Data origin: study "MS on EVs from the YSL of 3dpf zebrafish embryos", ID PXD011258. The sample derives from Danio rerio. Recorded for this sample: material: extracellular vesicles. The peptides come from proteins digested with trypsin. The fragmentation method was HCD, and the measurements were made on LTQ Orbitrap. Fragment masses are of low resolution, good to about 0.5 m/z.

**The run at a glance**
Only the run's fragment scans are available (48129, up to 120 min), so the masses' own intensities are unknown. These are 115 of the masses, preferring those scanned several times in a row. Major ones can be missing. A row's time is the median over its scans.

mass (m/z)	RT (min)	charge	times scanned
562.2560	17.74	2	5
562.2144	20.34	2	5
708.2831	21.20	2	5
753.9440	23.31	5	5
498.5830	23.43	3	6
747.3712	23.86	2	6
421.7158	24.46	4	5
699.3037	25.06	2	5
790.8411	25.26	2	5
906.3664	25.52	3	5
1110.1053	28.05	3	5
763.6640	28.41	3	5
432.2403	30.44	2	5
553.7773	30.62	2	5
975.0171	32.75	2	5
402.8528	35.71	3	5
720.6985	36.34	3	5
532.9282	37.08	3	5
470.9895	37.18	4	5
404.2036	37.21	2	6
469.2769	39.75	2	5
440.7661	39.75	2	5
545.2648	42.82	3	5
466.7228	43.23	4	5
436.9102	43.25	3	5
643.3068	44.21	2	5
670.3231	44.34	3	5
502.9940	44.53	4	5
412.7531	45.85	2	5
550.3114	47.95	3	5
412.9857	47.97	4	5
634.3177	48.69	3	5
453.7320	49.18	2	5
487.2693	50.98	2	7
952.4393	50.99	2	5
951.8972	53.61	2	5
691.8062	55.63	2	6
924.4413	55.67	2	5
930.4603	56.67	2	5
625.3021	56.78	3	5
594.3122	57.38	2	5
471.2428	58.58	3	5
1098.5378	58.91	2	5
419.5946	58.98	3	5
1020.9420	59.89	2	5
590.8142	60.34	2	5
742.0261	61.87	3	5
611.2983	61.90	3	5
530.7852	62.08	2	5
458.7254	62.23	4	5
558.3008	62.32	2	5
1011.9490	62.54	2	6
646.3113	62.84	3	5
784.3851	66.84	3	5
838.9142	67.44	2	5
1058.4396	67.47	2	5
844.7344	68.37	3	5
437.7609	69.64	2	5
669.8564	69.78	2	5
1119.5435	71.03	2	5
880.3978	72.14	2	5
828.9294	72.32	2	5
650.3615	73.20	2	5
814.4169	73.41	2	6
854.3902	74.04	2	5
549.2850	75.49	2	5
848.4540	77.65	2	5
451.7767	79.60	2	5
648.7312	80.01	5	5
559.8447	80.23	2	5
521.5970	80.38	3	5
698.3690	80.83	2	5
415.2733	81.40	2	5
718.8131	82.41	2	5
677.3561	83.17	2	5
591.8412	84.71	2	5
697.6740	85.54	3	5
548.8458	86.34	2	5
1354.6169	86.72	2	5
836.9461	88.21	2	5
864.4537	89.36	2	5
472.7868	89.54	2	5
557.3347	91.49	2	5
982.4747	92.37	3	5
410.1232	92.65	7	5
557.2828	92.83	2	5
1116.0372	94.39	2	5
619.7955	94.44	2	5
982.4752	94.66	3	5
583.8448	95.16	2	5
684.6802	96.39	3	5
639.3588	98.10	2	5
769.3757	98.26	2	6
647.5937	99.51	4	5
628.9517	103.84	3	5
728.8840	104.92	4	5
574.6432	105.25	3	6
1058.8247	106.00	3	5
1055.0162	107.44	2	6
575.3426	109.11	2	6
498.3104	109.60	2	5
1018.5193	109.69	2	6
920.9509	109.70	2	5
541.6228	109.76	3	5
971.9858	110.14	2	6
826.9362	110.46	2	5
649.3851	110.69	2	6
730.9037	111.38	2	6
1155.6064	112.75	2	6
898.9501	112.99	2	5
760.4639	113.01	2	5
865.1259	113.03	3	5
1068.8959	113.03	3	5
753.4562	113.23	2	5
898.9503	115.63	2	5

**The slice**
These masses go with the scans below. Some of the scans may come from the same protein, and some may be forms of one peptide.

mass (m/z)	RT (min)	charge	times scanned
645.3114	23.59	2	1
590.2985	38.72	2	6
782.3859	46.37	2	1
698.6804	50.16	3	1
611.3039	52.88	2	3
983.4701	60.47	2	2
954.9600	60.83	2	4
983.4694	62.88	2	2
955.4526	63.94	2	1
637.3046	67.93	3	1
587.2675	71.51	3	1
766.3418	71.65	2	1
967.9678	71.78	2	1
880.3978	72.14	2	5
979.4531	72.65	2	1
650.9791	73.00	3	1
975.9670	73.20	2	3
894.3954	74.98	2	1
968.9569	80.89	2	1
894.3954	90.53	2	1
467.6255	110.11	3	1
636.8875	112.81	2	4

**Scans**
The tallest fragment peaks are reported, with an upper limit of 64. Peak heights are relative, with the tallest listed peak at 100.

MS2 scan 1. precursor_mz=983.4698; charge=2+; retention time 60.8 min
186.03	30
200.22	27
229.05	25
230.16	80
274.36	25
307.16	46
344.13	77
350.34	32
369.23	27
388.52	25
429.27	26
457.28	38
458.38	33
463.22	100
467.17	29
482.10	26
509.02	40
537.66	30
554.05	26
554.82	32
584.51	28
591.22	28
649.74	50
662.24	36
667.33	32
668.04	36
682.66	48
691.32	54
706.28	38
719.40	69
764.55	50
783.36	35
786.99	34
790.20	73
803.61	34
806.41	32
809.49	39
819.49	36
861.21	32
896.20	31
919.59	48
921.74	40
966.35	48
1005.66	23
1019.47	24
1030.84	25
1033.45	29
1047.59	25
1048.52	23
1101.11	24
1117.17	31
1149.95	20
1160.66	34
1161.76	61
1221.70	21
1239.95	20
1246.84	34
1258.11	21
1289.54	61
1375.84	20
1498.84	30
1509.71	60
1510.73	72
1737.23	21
Top candidate: TQNIYE(cam)LQEAGAQGVC(cam)K
Estimated probability: 0.60
Alternatives: -
Peak assignments: y2 307.16, y4 463.22, y5 591.22, y6 662.24, y7 719.40, y11 1160.66, y13 1509.71, b2 230.16, b3 344.13, b4 457.28, b6 806.41, b12 1375.84, a4 429.27, a8 1019.47, y9 or b7 919.59, y10 or b8 1047.59

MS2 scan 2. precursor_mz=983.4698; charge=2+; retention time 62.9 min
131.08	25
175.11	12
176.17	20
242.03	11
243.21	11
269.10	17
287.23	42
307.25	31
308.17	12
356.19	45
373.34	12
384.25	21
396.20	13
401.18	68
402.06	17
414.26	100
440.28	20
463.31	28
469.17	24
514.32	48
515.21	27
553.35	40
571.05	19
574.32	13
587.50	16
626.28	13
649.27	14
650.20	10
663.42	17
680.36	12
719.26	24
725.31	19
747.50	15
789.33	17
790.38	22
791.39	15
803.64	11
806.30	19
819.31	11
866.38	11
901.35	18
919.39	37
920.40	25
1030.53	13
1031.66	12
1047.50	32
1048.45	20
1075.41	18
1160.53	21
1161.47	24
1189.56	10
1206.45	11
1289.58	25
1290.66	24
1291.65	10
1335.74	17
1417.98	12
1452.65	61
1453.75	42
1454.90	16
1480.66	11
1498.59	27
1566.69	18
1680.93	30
Top candidate: (cam)-TQNIYELQEAGAQGVC(cam)K
Estimated probability: 0.75
Alternatives: -
Peak assignments: y2 307.25, y4 463.31, y7 719.26, y8 790.38, y8(2+) 396.20, y10 1047.50, y11 1160.53, y12 1289.58, y13 1452.65, b2 287.23, b3 401.18, b4 514.32, b6 806.30, y5-NH3 574.32, b2-H2O 269.10, b3-NH3 384.25, b6-NH3 789.33, a1 131.08, a5 649.27, b7-H2O or y9-H2O 901.35, y9 or b7 919.39, b8-NH3 or y10-NH3 1030.53, b3 iso1 402.06, y10 iso1 1048.45, y12 iso1 1290.66, y13 iso1 1453.75

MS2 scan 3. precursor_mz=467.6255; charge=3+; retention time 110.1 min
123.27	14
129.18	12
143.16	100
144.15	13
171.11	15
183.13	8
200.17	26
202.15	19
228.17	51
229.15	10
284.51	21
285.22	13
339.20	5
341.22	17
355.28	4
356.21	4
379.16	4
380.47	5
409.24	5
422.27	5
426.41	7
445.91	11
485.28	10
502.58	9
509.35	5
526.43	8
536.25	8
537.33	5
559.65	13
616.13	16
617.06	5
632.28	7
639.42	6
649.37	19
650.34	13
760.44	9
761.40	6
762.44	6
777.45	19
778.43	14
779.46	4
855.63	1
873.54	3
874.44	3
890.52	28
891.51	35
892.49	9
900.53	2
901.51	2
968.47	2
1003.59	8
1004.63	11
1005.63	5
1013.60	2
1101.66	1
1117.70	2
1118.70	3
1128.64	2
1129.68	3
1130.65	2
Top candidate: GILNILQLNFKK
Estimated probability: 0.99
Alternatives: -
Peak assignments: y3 422.27, y4 536.25, y5 649.37, y6 777.45, y7 890.52, y7(2+) 445.91, y8 1003.59, y8(2+) 502.58, y9 1117.70, y9(2+) 559.65, y10(2+) 616.13, b2 171.11, y5-NH3 632.28, y6-NH3 760.44, y7-NH3 873.54, a2 143.16, y1-H2O or y2-H2O(2+) 129.18

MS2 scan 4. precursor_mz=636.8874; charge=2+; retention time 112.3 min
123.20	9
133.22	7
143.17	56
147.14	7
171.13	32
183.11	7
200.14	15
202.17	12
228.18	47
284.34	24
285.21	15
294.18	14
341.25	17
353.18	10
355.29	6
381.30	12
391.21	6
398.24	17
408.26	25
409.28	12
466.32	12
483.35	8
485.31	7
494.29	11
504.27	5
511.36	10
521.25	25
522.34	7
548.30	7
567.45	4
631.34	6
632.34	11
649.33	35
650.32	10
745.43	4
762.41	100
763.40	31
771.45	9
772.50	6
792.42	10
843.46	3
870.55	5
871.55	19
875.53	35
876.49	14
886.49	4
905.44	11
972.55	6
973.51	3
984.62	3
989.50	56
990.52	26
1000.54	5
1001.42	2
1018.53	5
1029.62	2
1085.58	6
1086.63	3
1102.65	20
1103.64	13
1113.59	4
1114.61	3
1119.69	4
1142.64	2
Compared with scan 3, the neutral mass is about 128.09 Da lighter. Shared peaks include scan 3's b2. Shifted by that mass: that scan's y3 to 294.18 (y2 here), y4 to 408.26 (y3 here), y5 to 521.25 (y4 here), y6 to 649.33 (y5 here), y7 to 762.41 (y6 here).
Top candidate: GILNILQLNFK
Estimated probability: 0.99
Alternatives: -
Peak assignments: y1 147.14, y2 294.18, y3 408.26, y4 521.25, y5 649.33, y6 762.41, y7 875.53, y8 989.50, y9 1102.65, b2 171.13, b3 284.34, b4 398.24, b5 511.36, y3-NH3 391.21, y4-NH3 504.27, y5-H2O 631.34, y5-NH3 632.34, y6-NH3 745.43, y8-NH3 972.55, y9-NH3 1085.58, b4-NH3 381.30, b5-NH3 494.29, a2 143.17, a5 483.35, y4 iso1 522.34, y5 iso1 650.32, y6 iso1 763.40, y7 iso1 876.49, y8-NH3 iso1 973.51, y8 iso1 990.52, y9-NH3 iso1 1086.63, y9 iso1 1103.64

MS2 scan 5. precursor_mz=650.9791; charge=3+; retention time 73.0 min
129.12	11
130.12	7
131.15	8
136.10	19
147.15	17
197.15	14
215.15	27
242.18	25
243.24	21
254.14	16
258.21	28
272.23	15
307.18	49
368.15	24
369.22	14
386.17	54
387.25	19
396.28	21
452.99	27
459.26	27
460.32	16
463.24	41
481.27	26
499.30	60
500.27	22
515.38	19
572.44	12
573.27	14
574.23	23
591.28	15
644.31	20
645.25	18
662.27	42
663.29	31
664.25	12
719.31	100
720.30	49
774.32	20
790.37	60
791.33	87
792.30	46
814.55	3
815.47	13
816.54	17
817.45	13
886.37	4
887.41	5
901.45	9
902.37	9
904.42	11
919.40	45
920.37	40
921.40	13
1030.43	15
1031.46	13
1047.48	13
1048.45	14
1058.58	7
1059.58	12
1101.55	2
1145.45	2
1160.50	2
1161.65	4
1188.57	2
Top candidate: (ac)-TQNIYELQEAGAQGVC(cam)K
Estimated probability: 0.70
Alternatives: -
Peak assignments: y1 147.15, y2 307.18, y4 463.24, y5 591.28, y7 719.31, y8 790.37, y9 919.40, y10 1047.48, y11 1160.50, b2 272.23, b3 386.17, b4 499.30, b6 791.33, b9 1161.65, y1-H2O 129.12, y5-H2O 573.27, y5-NH3 574.23, y10-NH3 1030.43, y10-H2O(2+) 515.38, b2-H2O 254.14, b3-H2O 368.15, b4-H2O 481.27, b7-H2O 886.37, b7-NH3 887.41, b9-H2O(2+) or y11-NH3(2+) 572.44, b5-H2O or y6-H2O 644.31, y6 or b5 662.27, b6-NH3 or y14-H2O(2+) 774.32, b7 or y16(2+) 904.42, imm Y 136.10, b3 iso1 387.25, b4 iso1 500.27, y7 iso1 720.30, b6 iso1 792.30

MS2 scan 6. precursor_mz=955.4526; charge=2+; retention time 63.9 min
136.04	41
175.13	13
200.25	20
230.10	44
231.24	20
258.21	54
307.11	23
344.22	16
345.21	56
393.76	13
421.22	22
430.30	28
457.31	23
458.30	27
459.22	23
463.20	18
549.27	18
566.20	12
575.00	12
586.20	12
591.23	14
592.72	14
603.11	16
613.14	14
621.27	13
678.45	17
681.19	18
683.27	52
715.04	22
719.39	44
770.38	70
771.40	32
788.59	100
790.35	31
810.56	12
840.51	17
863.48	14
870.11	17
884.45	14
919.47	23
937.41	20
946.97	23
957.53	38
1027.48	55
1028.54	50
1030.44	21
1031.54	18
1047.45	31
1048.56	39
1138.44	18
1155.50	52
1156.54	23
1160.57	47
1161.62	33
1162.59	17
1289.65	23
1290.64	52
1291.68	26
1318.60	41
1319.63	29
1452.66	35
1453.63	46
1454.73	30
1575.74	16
Top candidate: TQN(deam)IYELQEAGAQGVC(cam)K
Estimated probability: 0.70
Alternatives: TQ(deam)NIYELQEAGAQGVC(cam)K [0.25]
Too few site-determining ions to place the modification firmly.
Peak assignments for the first candidate: y2 307.11, y4 463.20, y5 591.23, y7 719.39, y8 790.35, y9 919.47, y10 1047.45, y11 1160.57, y12 1289.65, y13 1452.66, b2 230.10, b3 345.21, b4 458.30, b5 621.27, b7 863.48, b12 1319.63, y10-NH3 1030.44, a4 430.30, a15 1575.74, imm Y 136.04, y11 iso1 1161.62

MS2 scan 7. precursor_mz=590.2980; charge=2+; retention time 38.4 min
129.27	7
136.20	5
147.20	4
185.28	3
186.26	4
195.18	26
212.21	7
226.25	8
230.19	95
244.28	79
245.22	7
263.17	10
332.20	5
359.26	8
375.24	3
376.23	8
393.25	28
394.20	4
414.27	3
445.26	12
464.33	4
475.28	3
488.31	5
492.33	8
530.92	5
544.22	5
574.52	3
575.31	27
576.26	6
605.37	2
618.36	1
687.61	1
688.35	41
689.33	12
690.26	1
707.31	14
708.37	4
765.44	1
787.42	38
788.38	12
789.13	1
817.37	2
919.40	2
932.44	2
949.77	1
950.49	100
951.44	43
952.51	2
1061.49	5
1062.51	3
Top candidate: TQYVISEDPK
Estimated probability: 0.99
Alternatives: -
Peak assignments: y1 147.20, y2 244.28, y3 359.26, y4 488.31, y5 575.31, y6 688.35, y7 787.42, y8 950.49, b2 230.19, b3 393.25, b4 492.33, b5 605.37, y1-H2O 129.27, y2-H2O 226.25, y9-NH3 1061.49, y9-H2O(2+) 530.92, b2-H2O 212.21, b3-H2O 375.24, b3-NH3 376.23, b4-NH3 475.28, a4 464.33, imm Y 136.20, b3 iso1 394.20, y5 iso1 576.26, y6 iso1 689.33, y7 iso1 788.38, y8 iso1 951.44, y9-NH3 iso1 1062.51

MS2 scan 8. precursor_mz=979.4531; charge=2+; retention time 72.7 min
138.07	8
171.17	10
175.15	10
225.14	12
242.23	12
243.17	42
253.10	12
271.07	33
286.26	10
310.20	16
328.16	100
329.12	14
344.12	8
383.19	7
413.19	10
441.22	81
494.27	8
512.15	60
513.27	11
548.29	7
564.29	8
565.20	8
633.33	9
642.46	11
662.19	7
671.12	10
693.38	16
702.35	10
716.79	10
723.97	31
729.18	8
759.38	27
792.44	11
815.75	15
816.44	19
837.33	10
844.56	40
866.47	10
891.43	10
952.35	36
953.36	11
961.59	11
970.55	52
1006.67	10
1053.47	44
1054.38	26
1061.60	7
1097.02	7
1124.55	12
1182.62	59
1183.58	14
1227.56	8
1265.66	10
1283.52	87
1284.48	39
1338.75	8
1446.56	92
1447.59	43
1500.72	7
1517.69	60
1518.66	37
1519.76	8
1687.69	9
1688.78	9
Top candidate: (ac)-DIGLAYTETC(cam)VEC(cam)TKR
Estimated probability: 0.70
Alternatives: -
Peak assignments: y1 175.15, y4 564.29, y5 693.38, y6 792.44, y7 952.35, y8 1053.47, y9 1182.62, y10 1283.52, y10(2+) 642.46, y11 1446.56, y11(2+) 723.97, y12 1517.69, y13(2+) 815.75, y14 1687.69, y14(2+) 844.56, b2 271.07, b3 328.16, b4 441.22, b5 512.15, b11 1265.66, y2-NH3 286.26, y10-H2O(2+) 633.33, y12-NH3 1500.72, b2-H2O 253.10, b3-H2O 310.20, b5-H2O 494.27, a2 243.17, a4 413.19, y12(2+) or b7-NH3 759.38, precursor-H2O(2+) 970.55, b5 iso1 513.27, y7 iso1 953.36, y8 iso1 1054.38, y9 iso1 1183.58, y10 iso1 1284.48, y11 iso1 1447.59, y12 iso1 1518.66, y14 iso1 1688.78

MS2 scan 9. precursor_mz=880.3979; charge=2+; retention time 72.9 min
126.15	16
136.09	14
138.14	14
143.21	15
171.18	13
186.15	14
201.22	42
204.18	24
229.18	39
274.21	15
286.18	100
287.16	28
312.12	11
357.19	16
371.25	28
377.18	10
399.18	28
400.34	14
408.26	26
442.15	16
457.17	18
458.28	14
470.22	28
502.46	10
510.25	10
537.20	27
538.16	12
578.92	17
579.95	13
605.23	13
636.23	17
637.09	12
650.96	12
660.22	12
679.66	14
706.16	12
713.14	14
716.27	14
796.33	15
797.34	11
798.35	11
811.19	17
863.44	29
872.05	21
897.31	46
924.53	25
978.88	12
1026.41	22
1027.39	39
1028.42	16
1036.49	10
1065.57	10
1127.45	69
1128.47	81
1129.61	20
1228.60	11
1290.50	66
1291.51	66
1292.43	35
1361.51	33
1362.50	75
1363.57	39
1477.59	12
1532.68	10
Top candidate: DIGLAYTETC(cam)VEC(cam)TK
Estimated probability: 0.99
Alternatives: -
Peak assignments: y3 408.26, y4 537.20, y5 636.23, y6 796.33, y7 897.31, y8 1026.41, y9 1127.45, y10 1290.50, y11 1361.51, b2 229.18, b3 286.18, b4 399.18, b5 470.22, b8 863.44, b7-H2O 716.27, a2 201.22, a4 371.25, a5 442.15, a6 605.23, imm Y 136.09, y4 iso1 538.16, y10 iso1 1291.51

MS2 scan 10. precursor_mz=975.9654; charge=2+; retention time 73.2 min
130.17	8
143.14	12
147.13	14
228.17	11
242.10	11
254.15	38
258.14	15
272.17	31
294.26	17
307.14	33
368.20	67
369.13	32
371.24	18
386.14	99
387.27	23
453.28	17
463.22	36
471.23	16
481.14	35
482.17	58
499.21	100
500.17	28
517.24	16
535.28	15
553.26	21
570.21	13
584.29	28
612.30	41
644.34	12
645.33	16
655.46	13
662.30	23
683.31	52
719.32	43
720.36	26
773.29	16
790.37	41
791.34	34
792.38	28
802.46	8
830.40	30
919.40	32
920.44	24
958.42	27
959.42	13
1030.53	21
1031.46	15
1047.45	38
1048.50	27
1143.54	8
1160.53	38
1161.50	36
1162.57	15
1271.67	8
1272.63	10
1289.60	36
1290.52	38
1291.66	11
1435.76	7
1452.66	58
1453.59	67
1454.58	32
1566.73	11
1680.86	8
Top candidate: (ac)-TQNIYELQEAGAQGVC(cam)K
Estimated probability: 0.55
Alternatives: -
Peak assignments: y1 147.13, y2 307.14, y4 463.22, y7 719.32, y8 790.37, y9 919.40, y10 1047.45, y11 1160.53, y12 1289.60, y13 1452.66, b2 272.17, b3 386.14, b4 499.21, y1-NH3 130.17, y10-NH3 1030.53, y13-NH3 1435.76, b2-H2O 254.15, b3-H2O 368.20, b4-H2O 481.14, b4-NH3 482.17, a4 471.23, y6-H2O or b5-H2O 644.34, y6 or b5 662.30, b6-H2O or y8-NH3 773.29, b9-H2O or y11-NH3 1143.54, y12-H2O or b11-H2O 1271.67, b11-NH3 or y12-NH3 1272.63, b3 iso1 387.27, b4 iso1 500.17, y7 iso1 720.36, y10-NH3 iso1 1031.46, y10 iso1 1048.50

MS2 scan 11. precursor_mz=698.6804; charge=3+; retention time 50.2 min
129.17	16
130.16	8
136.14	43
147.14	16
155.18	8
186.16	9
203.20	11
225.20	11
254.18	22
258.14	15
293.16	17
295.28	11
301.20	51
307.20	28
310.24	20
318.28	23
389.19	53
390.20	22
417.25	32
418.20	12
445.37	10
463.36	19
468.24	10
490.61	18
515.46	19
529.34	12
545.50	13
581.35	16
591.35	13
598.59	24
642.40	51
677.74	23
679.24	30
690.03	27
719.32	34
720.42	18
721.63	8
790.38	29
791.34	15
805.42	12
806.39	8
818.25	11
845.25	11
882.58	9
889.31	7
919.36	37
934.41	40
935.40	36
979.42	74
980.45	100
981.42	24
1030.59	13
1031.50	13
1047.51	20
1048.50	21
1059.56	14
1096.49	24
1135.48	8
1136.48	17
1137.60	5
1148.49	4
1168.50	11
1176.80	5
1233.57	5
Top candidate: (cam)-KTQNIYELQEAGAQGVC(cam)K
Estimated probability: 0.75
Alternatives: K(cam)TQNIYELQEAGAQGVC(cam)K [0.15]
Too few site-determining ions to place the modification firmly.
Peak assignments for the first candidate: y1 147.14, y2 307.20, y4 463.36, y5 591.35, y7 719.32, y8 790.38, y9 919.36, b1 186.16, b4 529.34, b5 642.40, b6 805.42, b7 934.41, b15(2+) 845.25, y1-H2O 129.17, y3-NH3 389.19, b11-H2O(2+) 679.24, y10 or b8 1047.51, imm Y 136.14, y7 iso1 720.42, y8 iso1 791.34, b6 iso1 806.39

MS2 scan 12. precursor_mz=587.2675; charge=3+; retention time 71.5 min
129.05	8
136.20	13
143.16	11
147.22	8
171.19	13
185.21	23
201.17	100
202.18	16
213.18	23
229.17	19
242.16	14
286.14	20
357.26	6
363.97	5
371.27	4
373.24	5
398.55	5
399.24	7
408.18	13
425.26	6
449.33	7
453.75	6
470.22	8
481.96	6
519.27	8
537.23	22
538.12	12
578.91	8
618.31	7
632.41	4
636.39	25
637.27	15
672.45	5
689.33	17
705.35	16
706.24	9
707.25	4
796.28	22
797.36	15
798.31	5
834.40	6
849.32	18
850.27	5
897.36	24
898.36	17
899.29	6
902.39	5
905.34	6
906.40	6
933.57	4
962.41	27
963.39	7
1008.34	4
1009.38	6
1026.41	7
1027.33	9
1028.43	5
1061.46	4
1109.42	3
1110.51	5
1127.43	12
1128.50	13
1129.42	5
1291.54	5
Same neutral mass as scan 9, in a different charge state. The peaks in common include scan 9's b5, y3, y4, y5, y6, y7, y8 and y9.
Top candidate: DIGLAYTETC(cam)VEC(cam)TK
Estimated probability: 0.99
Alternatives: -
Peak assignments: y1 147.22, y3 408.18, y4 537.23, y5 636.39, y6 796.28, y7 897.36, y7(2+) 449.33, y8 1026.41, y9 1127.43, b2 229.17, b3 286.14, b4 399.24, b5 470.22, y1-H2O 129.05, y4-H2O 519.27, y5-H2O 618.31, y8-NH3 1009.38, y9-H2O 1109.42, y11-H2O(2+) 672.45, a2 201.17, a4 371.27, imm Y 136.20, y6 iso1 797.36, y7 iso1 898.36

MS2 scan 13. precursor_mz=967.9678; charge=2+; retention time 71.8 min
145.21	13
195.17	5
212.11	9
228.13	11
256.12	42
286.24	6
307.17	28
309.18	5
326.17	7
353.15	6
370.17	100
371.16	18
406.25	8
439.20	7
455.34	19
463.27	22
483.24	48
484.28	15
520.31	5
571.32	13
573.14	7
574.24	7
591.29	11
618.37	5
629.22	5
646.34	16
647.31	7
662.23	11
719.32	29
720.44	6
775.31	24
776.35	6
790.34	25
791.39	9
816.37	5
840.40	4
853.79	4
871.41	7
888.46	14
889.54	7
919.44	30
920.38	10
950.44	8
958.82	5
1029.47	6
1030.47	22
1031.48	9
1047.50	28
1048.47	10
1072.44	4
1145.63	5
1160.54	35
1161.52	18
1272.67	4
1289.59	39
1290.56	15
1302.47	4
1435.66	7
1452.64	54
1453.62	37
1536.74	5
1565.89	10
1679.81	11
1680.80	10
Top candidate: (+26)-TQNIYELQEAGAQGVC(cam)K
Estimated probability: 0.85
Alternatives: -
Peak assignments: y2 307.17, y3 406.25, y4 463.27, y5 591.29, y6 662.23, y7 719.32, y8 790.34, y9 919.44, y10 1047.50, y11 1160.54, y12 1289.59, y13 1452.64, y14 1565.89, y15 1679.81, y15(2+) 840.40, b2 256.12, b3 370.17, b4 483.24, b5 646.34, b6 775.31, b7 888.46, b9 1145.63, y5-NH3 574.24, y10-H2O 1029.47, y10-NH3 1030.47, y12-NH3 1272.67, y13-NH3 1435.66, b3-NH3 353.15, b5-NH3 629.22, b7-NH3 871.41, a2 228.13, a4 455.34, a5 618.37, b3 iso1 371.16, b4 iso1 484.28, b5 iso1 647.31, y7 iso1 720.44, b6 iso1 776.35, y8 iso1 791.39, b7 iso1 889.54, y9 iso1 920.38, y10-NH3 iso1 1031.48, y10 iso1 1048.47, y11 iso1 1161.52, y12 iso1 1290.56, y13 iso1 1453.62, y15 iso1 1680.80

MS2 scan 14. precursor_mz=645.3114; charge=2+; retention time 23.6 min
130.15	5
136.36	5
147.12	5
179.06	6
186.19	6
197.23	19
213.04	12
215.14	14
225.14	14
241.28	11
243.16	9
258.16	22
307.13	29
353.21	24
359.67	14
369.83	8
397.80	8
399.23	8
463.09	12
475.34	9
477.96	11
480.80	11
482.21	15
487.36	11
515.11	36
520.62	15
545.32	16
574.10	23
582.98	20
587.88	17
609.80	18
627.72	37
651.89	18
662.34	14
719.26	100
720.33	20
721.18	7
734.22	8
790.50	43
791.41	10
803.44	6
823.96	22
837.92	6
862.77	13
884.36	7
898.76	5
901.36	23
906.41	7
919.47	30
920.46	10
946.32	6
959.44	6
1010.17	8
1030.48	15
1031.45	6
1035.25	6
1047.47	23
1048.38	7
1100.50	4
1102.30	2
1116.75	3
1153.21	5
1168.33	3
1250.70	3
Relative to scan 13, the neutral mass is about 645.31 Da lighter. Shared peaks include scan 13's y2, y4, y6, y7, y8, y9 and y10. Moved by the same mass: that scan's b7 to 243.16 (b2 here).
Top candidate: ELQEAGAQGVC(cam)K
Estimated probability: 0.99
Alternatives: -
Peak assignments: y1 147.12, y2 307.13, y4 463.09, y6 662.34, y7 719.26, y8 790.50, y9 919.47, y10 1047.47, b2 243.16, b9 884.36, y1-NH3 130.15, y9-H2O 901.36, y10-NH3 1030.48, b2-H2O 225.14, b3-H2O 353.21, b4-H2O 482.21, a2 215.14, y7 iso1 720.33, y8 iso1 791.41, y9 iso1 920.46, y10-NH3 iso1 1031.45, y10 iso1 1048.38

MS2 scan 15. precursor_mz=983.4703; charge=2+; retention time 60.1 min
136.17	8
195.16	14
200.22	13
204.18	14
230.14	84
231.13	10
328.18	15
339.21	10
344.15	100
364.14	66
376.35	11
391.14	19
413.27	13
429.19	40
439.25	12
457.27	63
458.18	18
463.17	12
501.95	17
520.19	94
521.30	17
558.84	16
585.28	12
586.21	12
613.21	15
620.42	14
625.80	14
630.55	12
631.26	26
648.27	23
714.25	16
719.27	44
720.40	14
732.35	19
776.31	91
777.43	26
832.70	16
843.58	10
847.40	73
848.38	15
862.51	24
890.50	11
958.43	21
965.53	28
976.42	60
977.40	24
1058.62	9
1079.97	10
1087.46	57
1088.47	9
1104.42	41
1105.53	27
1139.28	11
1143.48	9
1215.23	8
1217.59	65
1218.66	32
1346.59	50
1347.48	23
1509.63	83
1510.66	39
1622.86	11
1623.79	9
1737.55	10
Top candidate: unassigned

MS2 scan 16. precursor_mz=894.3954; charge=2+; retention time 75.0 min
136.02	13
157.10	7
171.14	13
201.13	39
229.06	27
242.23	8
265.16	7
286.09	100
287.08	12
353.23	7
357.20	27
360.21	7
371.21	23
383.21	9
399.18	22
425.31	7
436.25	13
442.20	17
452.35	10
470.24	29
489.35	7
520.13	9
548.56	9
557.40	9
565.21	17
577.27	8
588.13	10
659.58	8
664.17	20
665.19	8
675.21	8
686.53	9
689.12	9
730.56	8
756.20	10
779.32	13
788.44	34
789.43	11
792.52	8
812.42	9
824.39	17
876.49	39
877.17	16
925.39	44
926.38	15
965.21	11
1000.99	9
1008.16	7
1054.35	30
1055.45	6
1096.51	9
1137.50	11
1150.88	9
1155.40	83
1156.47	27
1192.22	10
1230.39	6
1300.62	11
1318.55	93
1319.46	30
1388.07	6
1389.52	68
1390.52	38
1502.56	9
Against scan 9, the neutral mass is about 27.99 Da heavier. The peaks in common include that scan's b2, b3, b4 and b5. Moved by the same mass: scan 9's y3 to 436.25, y4 to 565.21, y5 to 664.17, y6 to 824.39, y7 to 925.39.
Top candidate: DIGLAYTETC(cam)VEC(cam)T(fo)K
Estimated probability: 0.90
Alternatives: -
Peak assignments: y3 436.25, y4 565.21, y5 664.17, y6 824.39, y7 925.39, y8 1054.35, y9 1155.40, y10 1318.55, y11 1389.52, y12 1502.56, b2 229.06, b3 286.09, b4 399.18, b5 470.24, y9-H2O 1137.50, b5-H2O 452.35, a2 201.13, a4 371.21, a5 442.20, a10 1096.51, imm Y 136.02, y5 iso1 665.19, y7 iso1 926.38, y8 iso1 1055.45, y9 iso1 1156.47, y10 iso1 1319.46, y11 iso1 1390.52

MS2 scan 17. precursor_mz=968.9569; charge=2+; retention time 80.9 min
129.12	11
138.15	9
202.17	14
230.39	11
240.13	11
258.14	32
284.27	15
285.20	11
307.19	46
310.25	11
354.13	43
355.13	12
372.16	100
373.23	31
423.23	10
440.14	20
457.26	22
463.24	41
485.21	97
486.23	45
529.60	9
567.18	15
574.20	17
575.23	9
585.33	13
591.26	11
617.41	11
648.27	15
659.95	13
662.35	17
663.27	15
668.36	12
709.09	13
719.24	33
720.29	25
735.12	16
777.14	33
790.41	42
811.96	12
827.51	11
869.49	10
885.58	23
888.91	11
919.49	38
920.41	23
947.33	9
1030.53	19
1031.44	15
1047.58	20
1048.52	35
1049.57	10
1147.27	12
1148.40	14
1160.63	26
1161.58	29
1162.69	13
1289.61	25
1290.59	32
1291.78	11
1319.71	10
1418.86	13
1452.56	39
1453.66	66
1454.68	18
Top candidate: (fo)-TQNIYELQEAGAQGVC(cam)K
Estimated probability: 0.50
Alternatives: T(fo)QNIYELQEAGAQGVC(cam)K [0.40]
Too few site-determining ions to place the modification firmly.
Peak assignments for the first candidate: y2 307.19, y4 463.24, y5 591.26, y6 662.35, y7 719.24, y8 790.41, y9 919.49, y10 1047.58, y11 1160.63, y12 1289.61, y13 1452.56, b2 258.14, b3 372.16, b4 485.21, b5 648.27, y1-H2O 129.12, b2-H2O 240.13, b3-H2O 354.13, a4 457.26, b3 iso1 373.23, y9 iso1 920.41

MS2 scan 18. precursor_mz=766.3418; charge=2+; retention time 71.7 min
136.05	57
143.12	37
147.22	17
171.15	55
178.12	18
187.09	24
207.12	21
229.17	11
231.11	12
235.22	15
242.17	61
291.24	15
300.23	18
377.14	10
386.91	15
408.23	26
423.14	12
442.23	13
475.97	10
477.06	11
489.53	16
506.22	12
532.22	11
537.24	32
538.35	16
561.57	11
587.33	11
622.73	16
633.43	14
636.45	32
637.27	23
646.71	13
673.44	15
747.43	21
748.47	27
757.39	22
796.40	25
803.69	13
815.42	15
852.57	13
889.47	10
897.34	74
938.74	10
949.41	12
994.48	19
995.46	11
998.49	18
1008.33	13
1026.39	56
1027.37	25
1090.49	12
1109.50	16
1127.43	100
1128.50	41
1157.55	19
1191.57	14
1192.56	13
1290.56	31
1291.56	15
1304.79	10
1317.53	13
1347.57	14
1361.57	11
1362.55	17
Compared with scan 12, the neutral mass is about 228.11 Da lighter. The peaks in common include that scan's y1, y3, y4, y5, y6, y7, y8 and y9. Moved by the same mass: scan 12's b4 to 171.15 (b2 here), b5 to 242.17 (b3 here).
Top candidate: GLAYTETC(cam)VEC(cam)TK
Estimated probability: 0.99
Alternatives: -
Peak assignments: y1 147.22, y3 408.23, y4 537.24, y5 636.45, y6 796.40, y7 897.34, y8 1026.39, y9 1127.43, y10 1290.56, y11 1361.57, b2 171.15, b3 242.17, b5 506.22, y2-NH3 231.11, y9-H2O 1109.50, a2 143.12, a4 377.14, precursor-H2O(2+) 757.39, imm Y 136.05, y8 iso1 1027.37, y9 iso1 1128.50, y10 iso1 1291.56

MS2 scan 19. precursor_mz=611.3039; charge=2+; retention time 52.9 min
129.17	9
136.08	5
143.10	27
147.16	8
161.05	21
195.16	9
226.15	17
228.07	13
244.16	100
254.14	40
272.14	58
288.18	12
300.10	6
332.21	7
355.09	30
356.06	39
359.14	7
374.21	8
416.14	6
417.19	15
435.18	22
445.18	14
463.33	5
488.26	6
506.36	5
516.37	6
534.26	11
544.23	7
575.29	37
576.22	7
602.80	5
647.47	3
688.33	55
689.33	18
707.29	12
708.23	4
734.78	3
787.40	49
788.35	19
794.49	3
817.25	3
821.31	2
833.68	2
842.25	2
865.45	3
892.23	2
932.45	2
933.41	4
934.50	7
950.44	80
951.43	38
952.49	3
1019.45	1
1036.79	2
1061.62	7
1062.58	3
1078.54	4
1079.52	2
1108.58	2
Compared with scan 7, this peptide measures about 42.01 Da heavier. Shared peaks include that scan's y1, y3, y4, y5, y6, y7 and y8. Moved by the same mass: scan 7's b2 to 272.14, b3 to 435.18, b4 to 534.26, b5 to 647.47.
Top candidate: (ac)-TQYVISEDPK
Estimated probability: 0.80
Alternatives: -
Peak assignments: y1 147.16, y3 359.14, y4 488.26, y5 575.29, y5(2+) 288.18, y6 688.33, y7 787.40, y8 950.44, y9 1078.54, b2 272.14, b3 435.18, b4 534.26, b5 647.47, y1-H2O 129.17, y2-H2O 226.15, y8-H2O 932.45, y8-NH3 933.41, b2-H2O 254.14, b3-H2O 417.19, b4-H2O 516.37, a4 506.36, y2 or a2 244.16, imm Y 136.08, y5 iso1 576.22, y6 iso1 689.33, y7 iso1 788.35, y8 iso1 951.43, y9 iso1 1079.52

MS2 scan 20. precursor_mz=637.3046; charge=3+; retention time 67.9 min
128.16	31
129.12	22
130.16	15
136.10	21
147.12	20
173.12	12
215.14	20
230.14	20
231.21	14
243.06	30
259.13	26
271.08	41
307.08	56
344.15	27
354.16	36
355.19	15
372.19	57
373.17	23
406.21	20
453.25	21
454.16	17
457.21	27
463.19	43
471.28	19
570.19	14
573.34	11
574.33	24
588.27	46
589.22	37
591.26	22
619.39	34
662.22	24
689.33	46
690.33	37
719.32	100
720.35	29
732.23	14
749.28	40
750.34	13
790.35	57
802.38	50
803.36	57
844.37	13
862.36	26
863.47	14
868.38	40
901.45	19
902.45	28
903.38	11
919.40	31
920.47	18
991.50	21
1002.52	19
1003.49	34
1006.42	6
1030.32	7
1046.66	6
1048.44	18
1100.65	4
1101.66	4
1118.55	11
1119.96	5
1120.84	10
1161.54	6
Compared with scan 13, the neutral mass is about 25.03 Da lighter. Recurring here: scan 13's y2, y3, y4, y5, y6, y7, y8 and y9.
Top candidate: TQNIYELQ(deam)EAGAQGVC(cam)K
Estimated probability: 0.95
Alternatives: -
Peak assignments: y1 147.12, y2 307.08, y3 406.21, y4 463.19, y5 591.26, y6 662.22, y7 719.32, y8 790.35, y9 919.40, y10 1048.44, y11 1161.54, b2 230.14, b3 344.15, b4 457.21, b6 749.28, b7 862.36, b8 991.50, b15(2+) 802.38, y10-H2O 1030.32, b6-NH3 732.23, b7-H2O 844.37, imm Y 136.10, y7 iso1 720.35, b6 iso1 750.34, b7 iso1 863.47, y9 iso1 920.47

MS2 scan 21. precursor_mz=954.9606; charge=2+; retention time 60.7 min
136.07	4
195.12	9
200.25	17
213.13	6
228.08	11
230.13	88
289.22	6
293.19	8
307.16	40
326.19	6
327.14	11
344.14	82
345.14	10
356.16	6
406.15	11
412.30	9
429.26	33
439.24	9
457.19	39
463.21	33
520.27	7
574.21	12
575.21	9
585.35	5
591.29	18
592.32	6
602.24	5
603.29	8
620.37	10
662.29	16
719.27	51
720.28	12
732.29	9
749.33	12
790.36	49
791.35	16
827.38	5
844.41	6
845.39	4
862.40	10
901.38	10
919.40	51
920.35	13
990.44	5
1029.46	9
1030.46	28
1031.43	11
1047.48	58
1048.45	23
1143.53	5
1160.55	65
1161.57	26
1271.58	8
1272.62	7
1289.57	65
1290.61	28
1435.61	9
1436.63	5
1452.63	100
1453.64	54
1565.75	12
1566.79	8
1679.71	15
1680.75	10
Relative to scan 20, the neutral mass is about 0.99 Da lighter. Recurring here: scan 20's y2, y3, y4, y5, y6, y7, y8 and y9.
Top candidate: TQNIYELQEAGAQGVC(cam)K
Estimated probability: 0.99
Alternatives: -
Peak assignments: y2 307.16, y3 406.15, y4 463.21, y5 591.29, y6 662.29, y7 719.27, y8 790.36, y9 919.40, y10 1047.48, y11 1160.55, y12 1289.57, y13 1452.63, y14 1565.75, y15 1679.71, b2 230.13, b3 344.14, b4 457.19, b5 620.37, b6 749.33, b7 862.40, b8 990.44, y2-H2O 289.22, y5-NH3 574.21, y9-H2O 901.38, y10-H2O 1029.46, y10-NH3 1030.46, y11-NH3 1143.53, y12-H2O 1271.58, y13-NH3 1435.61, b2-NH3 213.13, b3-H2O 326.19, b3-NH3 327.14, b4-H2O 439.24, b5-H2O 602.24, b5-NH3 603.29, b6-NH3 732.29, b7-H2O 844.41, a4 429.26, imm Y 136.07, y7 iso1 720.28, y8 iso1 791.35, y9 iso1 920.35, y10-NH3 iso1 1031.43, y10 iso1 1048.45, y11 iso1 1161.57, y12 iso1 1290.61, y13-NH3 iso1 1436.63, y13 iso1 1453.64, y14 iso1 1566.79, y15 iso1 1680.75

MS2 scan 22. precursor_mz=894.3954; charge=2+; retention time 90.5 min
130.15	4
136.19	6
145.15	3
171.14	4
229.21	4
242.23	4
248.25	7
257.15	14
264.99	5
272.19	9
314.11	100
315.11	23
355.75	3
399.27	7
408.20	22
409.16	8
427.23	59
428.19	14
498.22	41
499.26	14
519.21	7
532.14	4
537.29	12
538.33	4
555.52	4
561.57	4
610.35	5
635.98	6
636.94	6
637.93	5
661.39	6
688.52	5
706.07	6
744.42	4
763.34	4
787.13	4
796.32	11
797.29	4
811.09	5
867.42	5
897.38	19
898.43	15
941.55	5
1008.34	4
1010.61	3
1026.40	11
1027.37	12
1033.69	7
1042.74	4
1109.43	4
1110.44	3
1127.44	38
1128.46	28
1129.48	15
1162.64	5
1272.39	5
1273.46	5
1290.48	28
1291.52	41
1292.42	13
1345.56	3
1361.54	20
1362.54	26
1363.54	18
Relative to scan 9, the neutral mass is about 27.99 Da heavier. Shared peaks include scan 9's y3, y4, y6, y7, y8, y9, y10 and y11. Shifted by that mass: scan 9's b2 to 257.15, b3 to 314.11, b4 to 427.23, b5 to 498.22.
Top candidate: (fo)-DIGLAYTETC(cam)VEC(cam)TK
Estimated probability: 0.90
Alternatives: -
Peak assignments: y2 248.25, y3 408.20, y4 537.29, y6 796.32, y7 897.38, y8 1026.40, y9 1127.44, y10 1290.48, y11 1361.54, b2 257.15, b3 314.11, b4 427.23, b5 498.22, b6 661.39, y1-NH3 130.15, y4-H2O 519.21, y8-H2O 1008.34, y9-H2O 1109.43, y10-NH3 1273.46, b7-H2O 744.42, b12-H2O 1362.54, a2 229.21, a4 399.27, imm Y 136.19, b4 iso1 428.19, b5 iso1 499.26, y4 iso1 538.33, y6 iso1 797.29, y9 iso1 1128.46, b12-H2O iso1 1363.54

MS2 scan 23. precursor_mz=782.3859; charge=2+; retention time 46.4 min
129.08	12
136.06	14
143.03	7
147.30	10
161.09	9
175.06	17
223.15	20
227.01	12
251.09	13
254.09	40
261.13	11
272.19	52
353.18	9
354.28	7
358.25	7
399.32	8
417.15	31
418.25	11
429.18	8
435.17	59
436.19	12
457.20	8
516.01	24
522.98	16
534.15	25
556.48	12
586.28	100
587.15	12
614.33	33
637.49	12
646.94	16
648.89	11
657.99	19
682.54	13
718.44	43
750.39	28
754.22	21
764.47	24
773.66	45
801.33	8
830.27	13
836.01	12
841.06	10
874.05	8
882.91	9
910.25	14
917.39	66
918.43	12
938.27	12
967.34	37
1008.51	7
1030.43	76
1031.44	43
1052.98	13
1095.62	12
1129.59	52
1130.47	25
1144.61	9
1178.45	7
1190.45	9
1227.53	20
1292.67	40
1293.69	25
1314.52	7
Top candidate: (ac)-TQYVISEDPKADR
Estimated probability: 0.85
Alternatives: -
Peak assignments: y1 175.06, y5 586.28, y7 830.27, y8 917.39, y9 1030.43, y9(2+) 516.01, y10 1129.59, y11 1292.67, y11(2+) 646.94, b2 272.19, b3 435.17, b4 534.15, b2-H2O 254.09, b3-H2O 417.15, precursor-H2O(2+) 773.66, imm Y 136.06, b3-H2O iso1 418.25, b3 iso1 436.19, y5 iso1 587.15, y8 iso1 918.43, y9 iso1 1031.44, y10 iso1 1130.47, y11 iso1 1293.69

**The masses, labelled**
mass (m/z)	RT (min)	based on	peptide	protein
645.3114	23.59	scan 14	ELQEAGAQGVC(cam)K	vtg2
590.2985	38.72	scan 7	TQYVISEDPK	vtg2
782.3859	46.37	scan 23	(ac)-TQYVISEDPKADR	vtg2
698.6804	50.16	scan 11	(cam)-KTQNIYELQEAGAQGVC(cam)K (site uncertain)	vtg2
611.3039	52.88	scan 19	(ac)-TQYVISEDPK (uncertain)	vtg2, if the peptide is right
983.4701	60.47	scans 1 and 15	TQNIYE(cam)LQEAGAQGVC(cam)K (uncertain)	vtg2, if the peptide is right
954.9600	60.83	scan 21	TQNIYELQEAGAQGVC(cam)K	vtg2
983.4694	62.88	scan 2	(cam)-TQNIYELQEAGAQGVC(cam)K (uncertain)	vtg2, if the peptide is right
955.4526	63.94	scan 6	TQN(deam)IYELQEAGAQGVC(cam)K (site uncertain)	vtg2
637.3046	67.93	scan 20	TQNIYELQ(deam)EAGAQGVC(cam)K	vtg2
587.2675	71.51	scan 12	DIGLAYTETC(cam)VEC(cam)TK	vtg2
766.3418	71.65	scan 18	GLAYTETC(cam)VEC(cam)TK	vtg2
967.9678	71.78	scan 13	(+26)-TQNIYELQEAGAQGVC(cam)K	vtg2
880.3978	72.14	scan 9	DIGLAYTETC(cam)VEC(cam)TK	vtg2
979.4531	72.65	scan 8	(ac)-DIGLAYTETC(cam)VEC(cam)TKR (uncertain)	vtg2, if the peptide is right
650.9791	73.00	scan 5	(ac)-TQNIYELQEAGAQGVC(cam)K (uncertain)	vtg2, if the peptide is right
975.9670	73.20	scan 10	(ac)-TQNIYELQEAGAQGVC(cam)K (uncertain)	vtg2, if the peptide is right
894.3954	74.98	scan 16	DIGLAYTETC(cam)VEC(cam)T(fo)K	vtg2
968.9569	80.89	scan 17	(fo)-TQNIYELQEAGAQGVC(cam)K (site uncertain)	vtg2
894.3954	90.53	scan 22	(fo)-DIGLAYTETC(cam)VEC(cam)TK	vtg2
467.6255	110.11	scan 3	GILNILQLNFKK	vtg2
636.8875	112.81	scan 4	GILNILQLNFK	vtg2

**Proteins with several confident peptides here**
- Scans 3, 4, 6, 7, 9, 11, 12, 13, 14, 16, 17, 18, 20, 21, 22 and 23: 9 peptides of Vitellogenin 2 (vtg2, Q1MTC4). These scans cover residues 135-176 and 195-209 of its 1631 residues. Scans 1, 2, 5, 8, 10 and 19 may belong here too.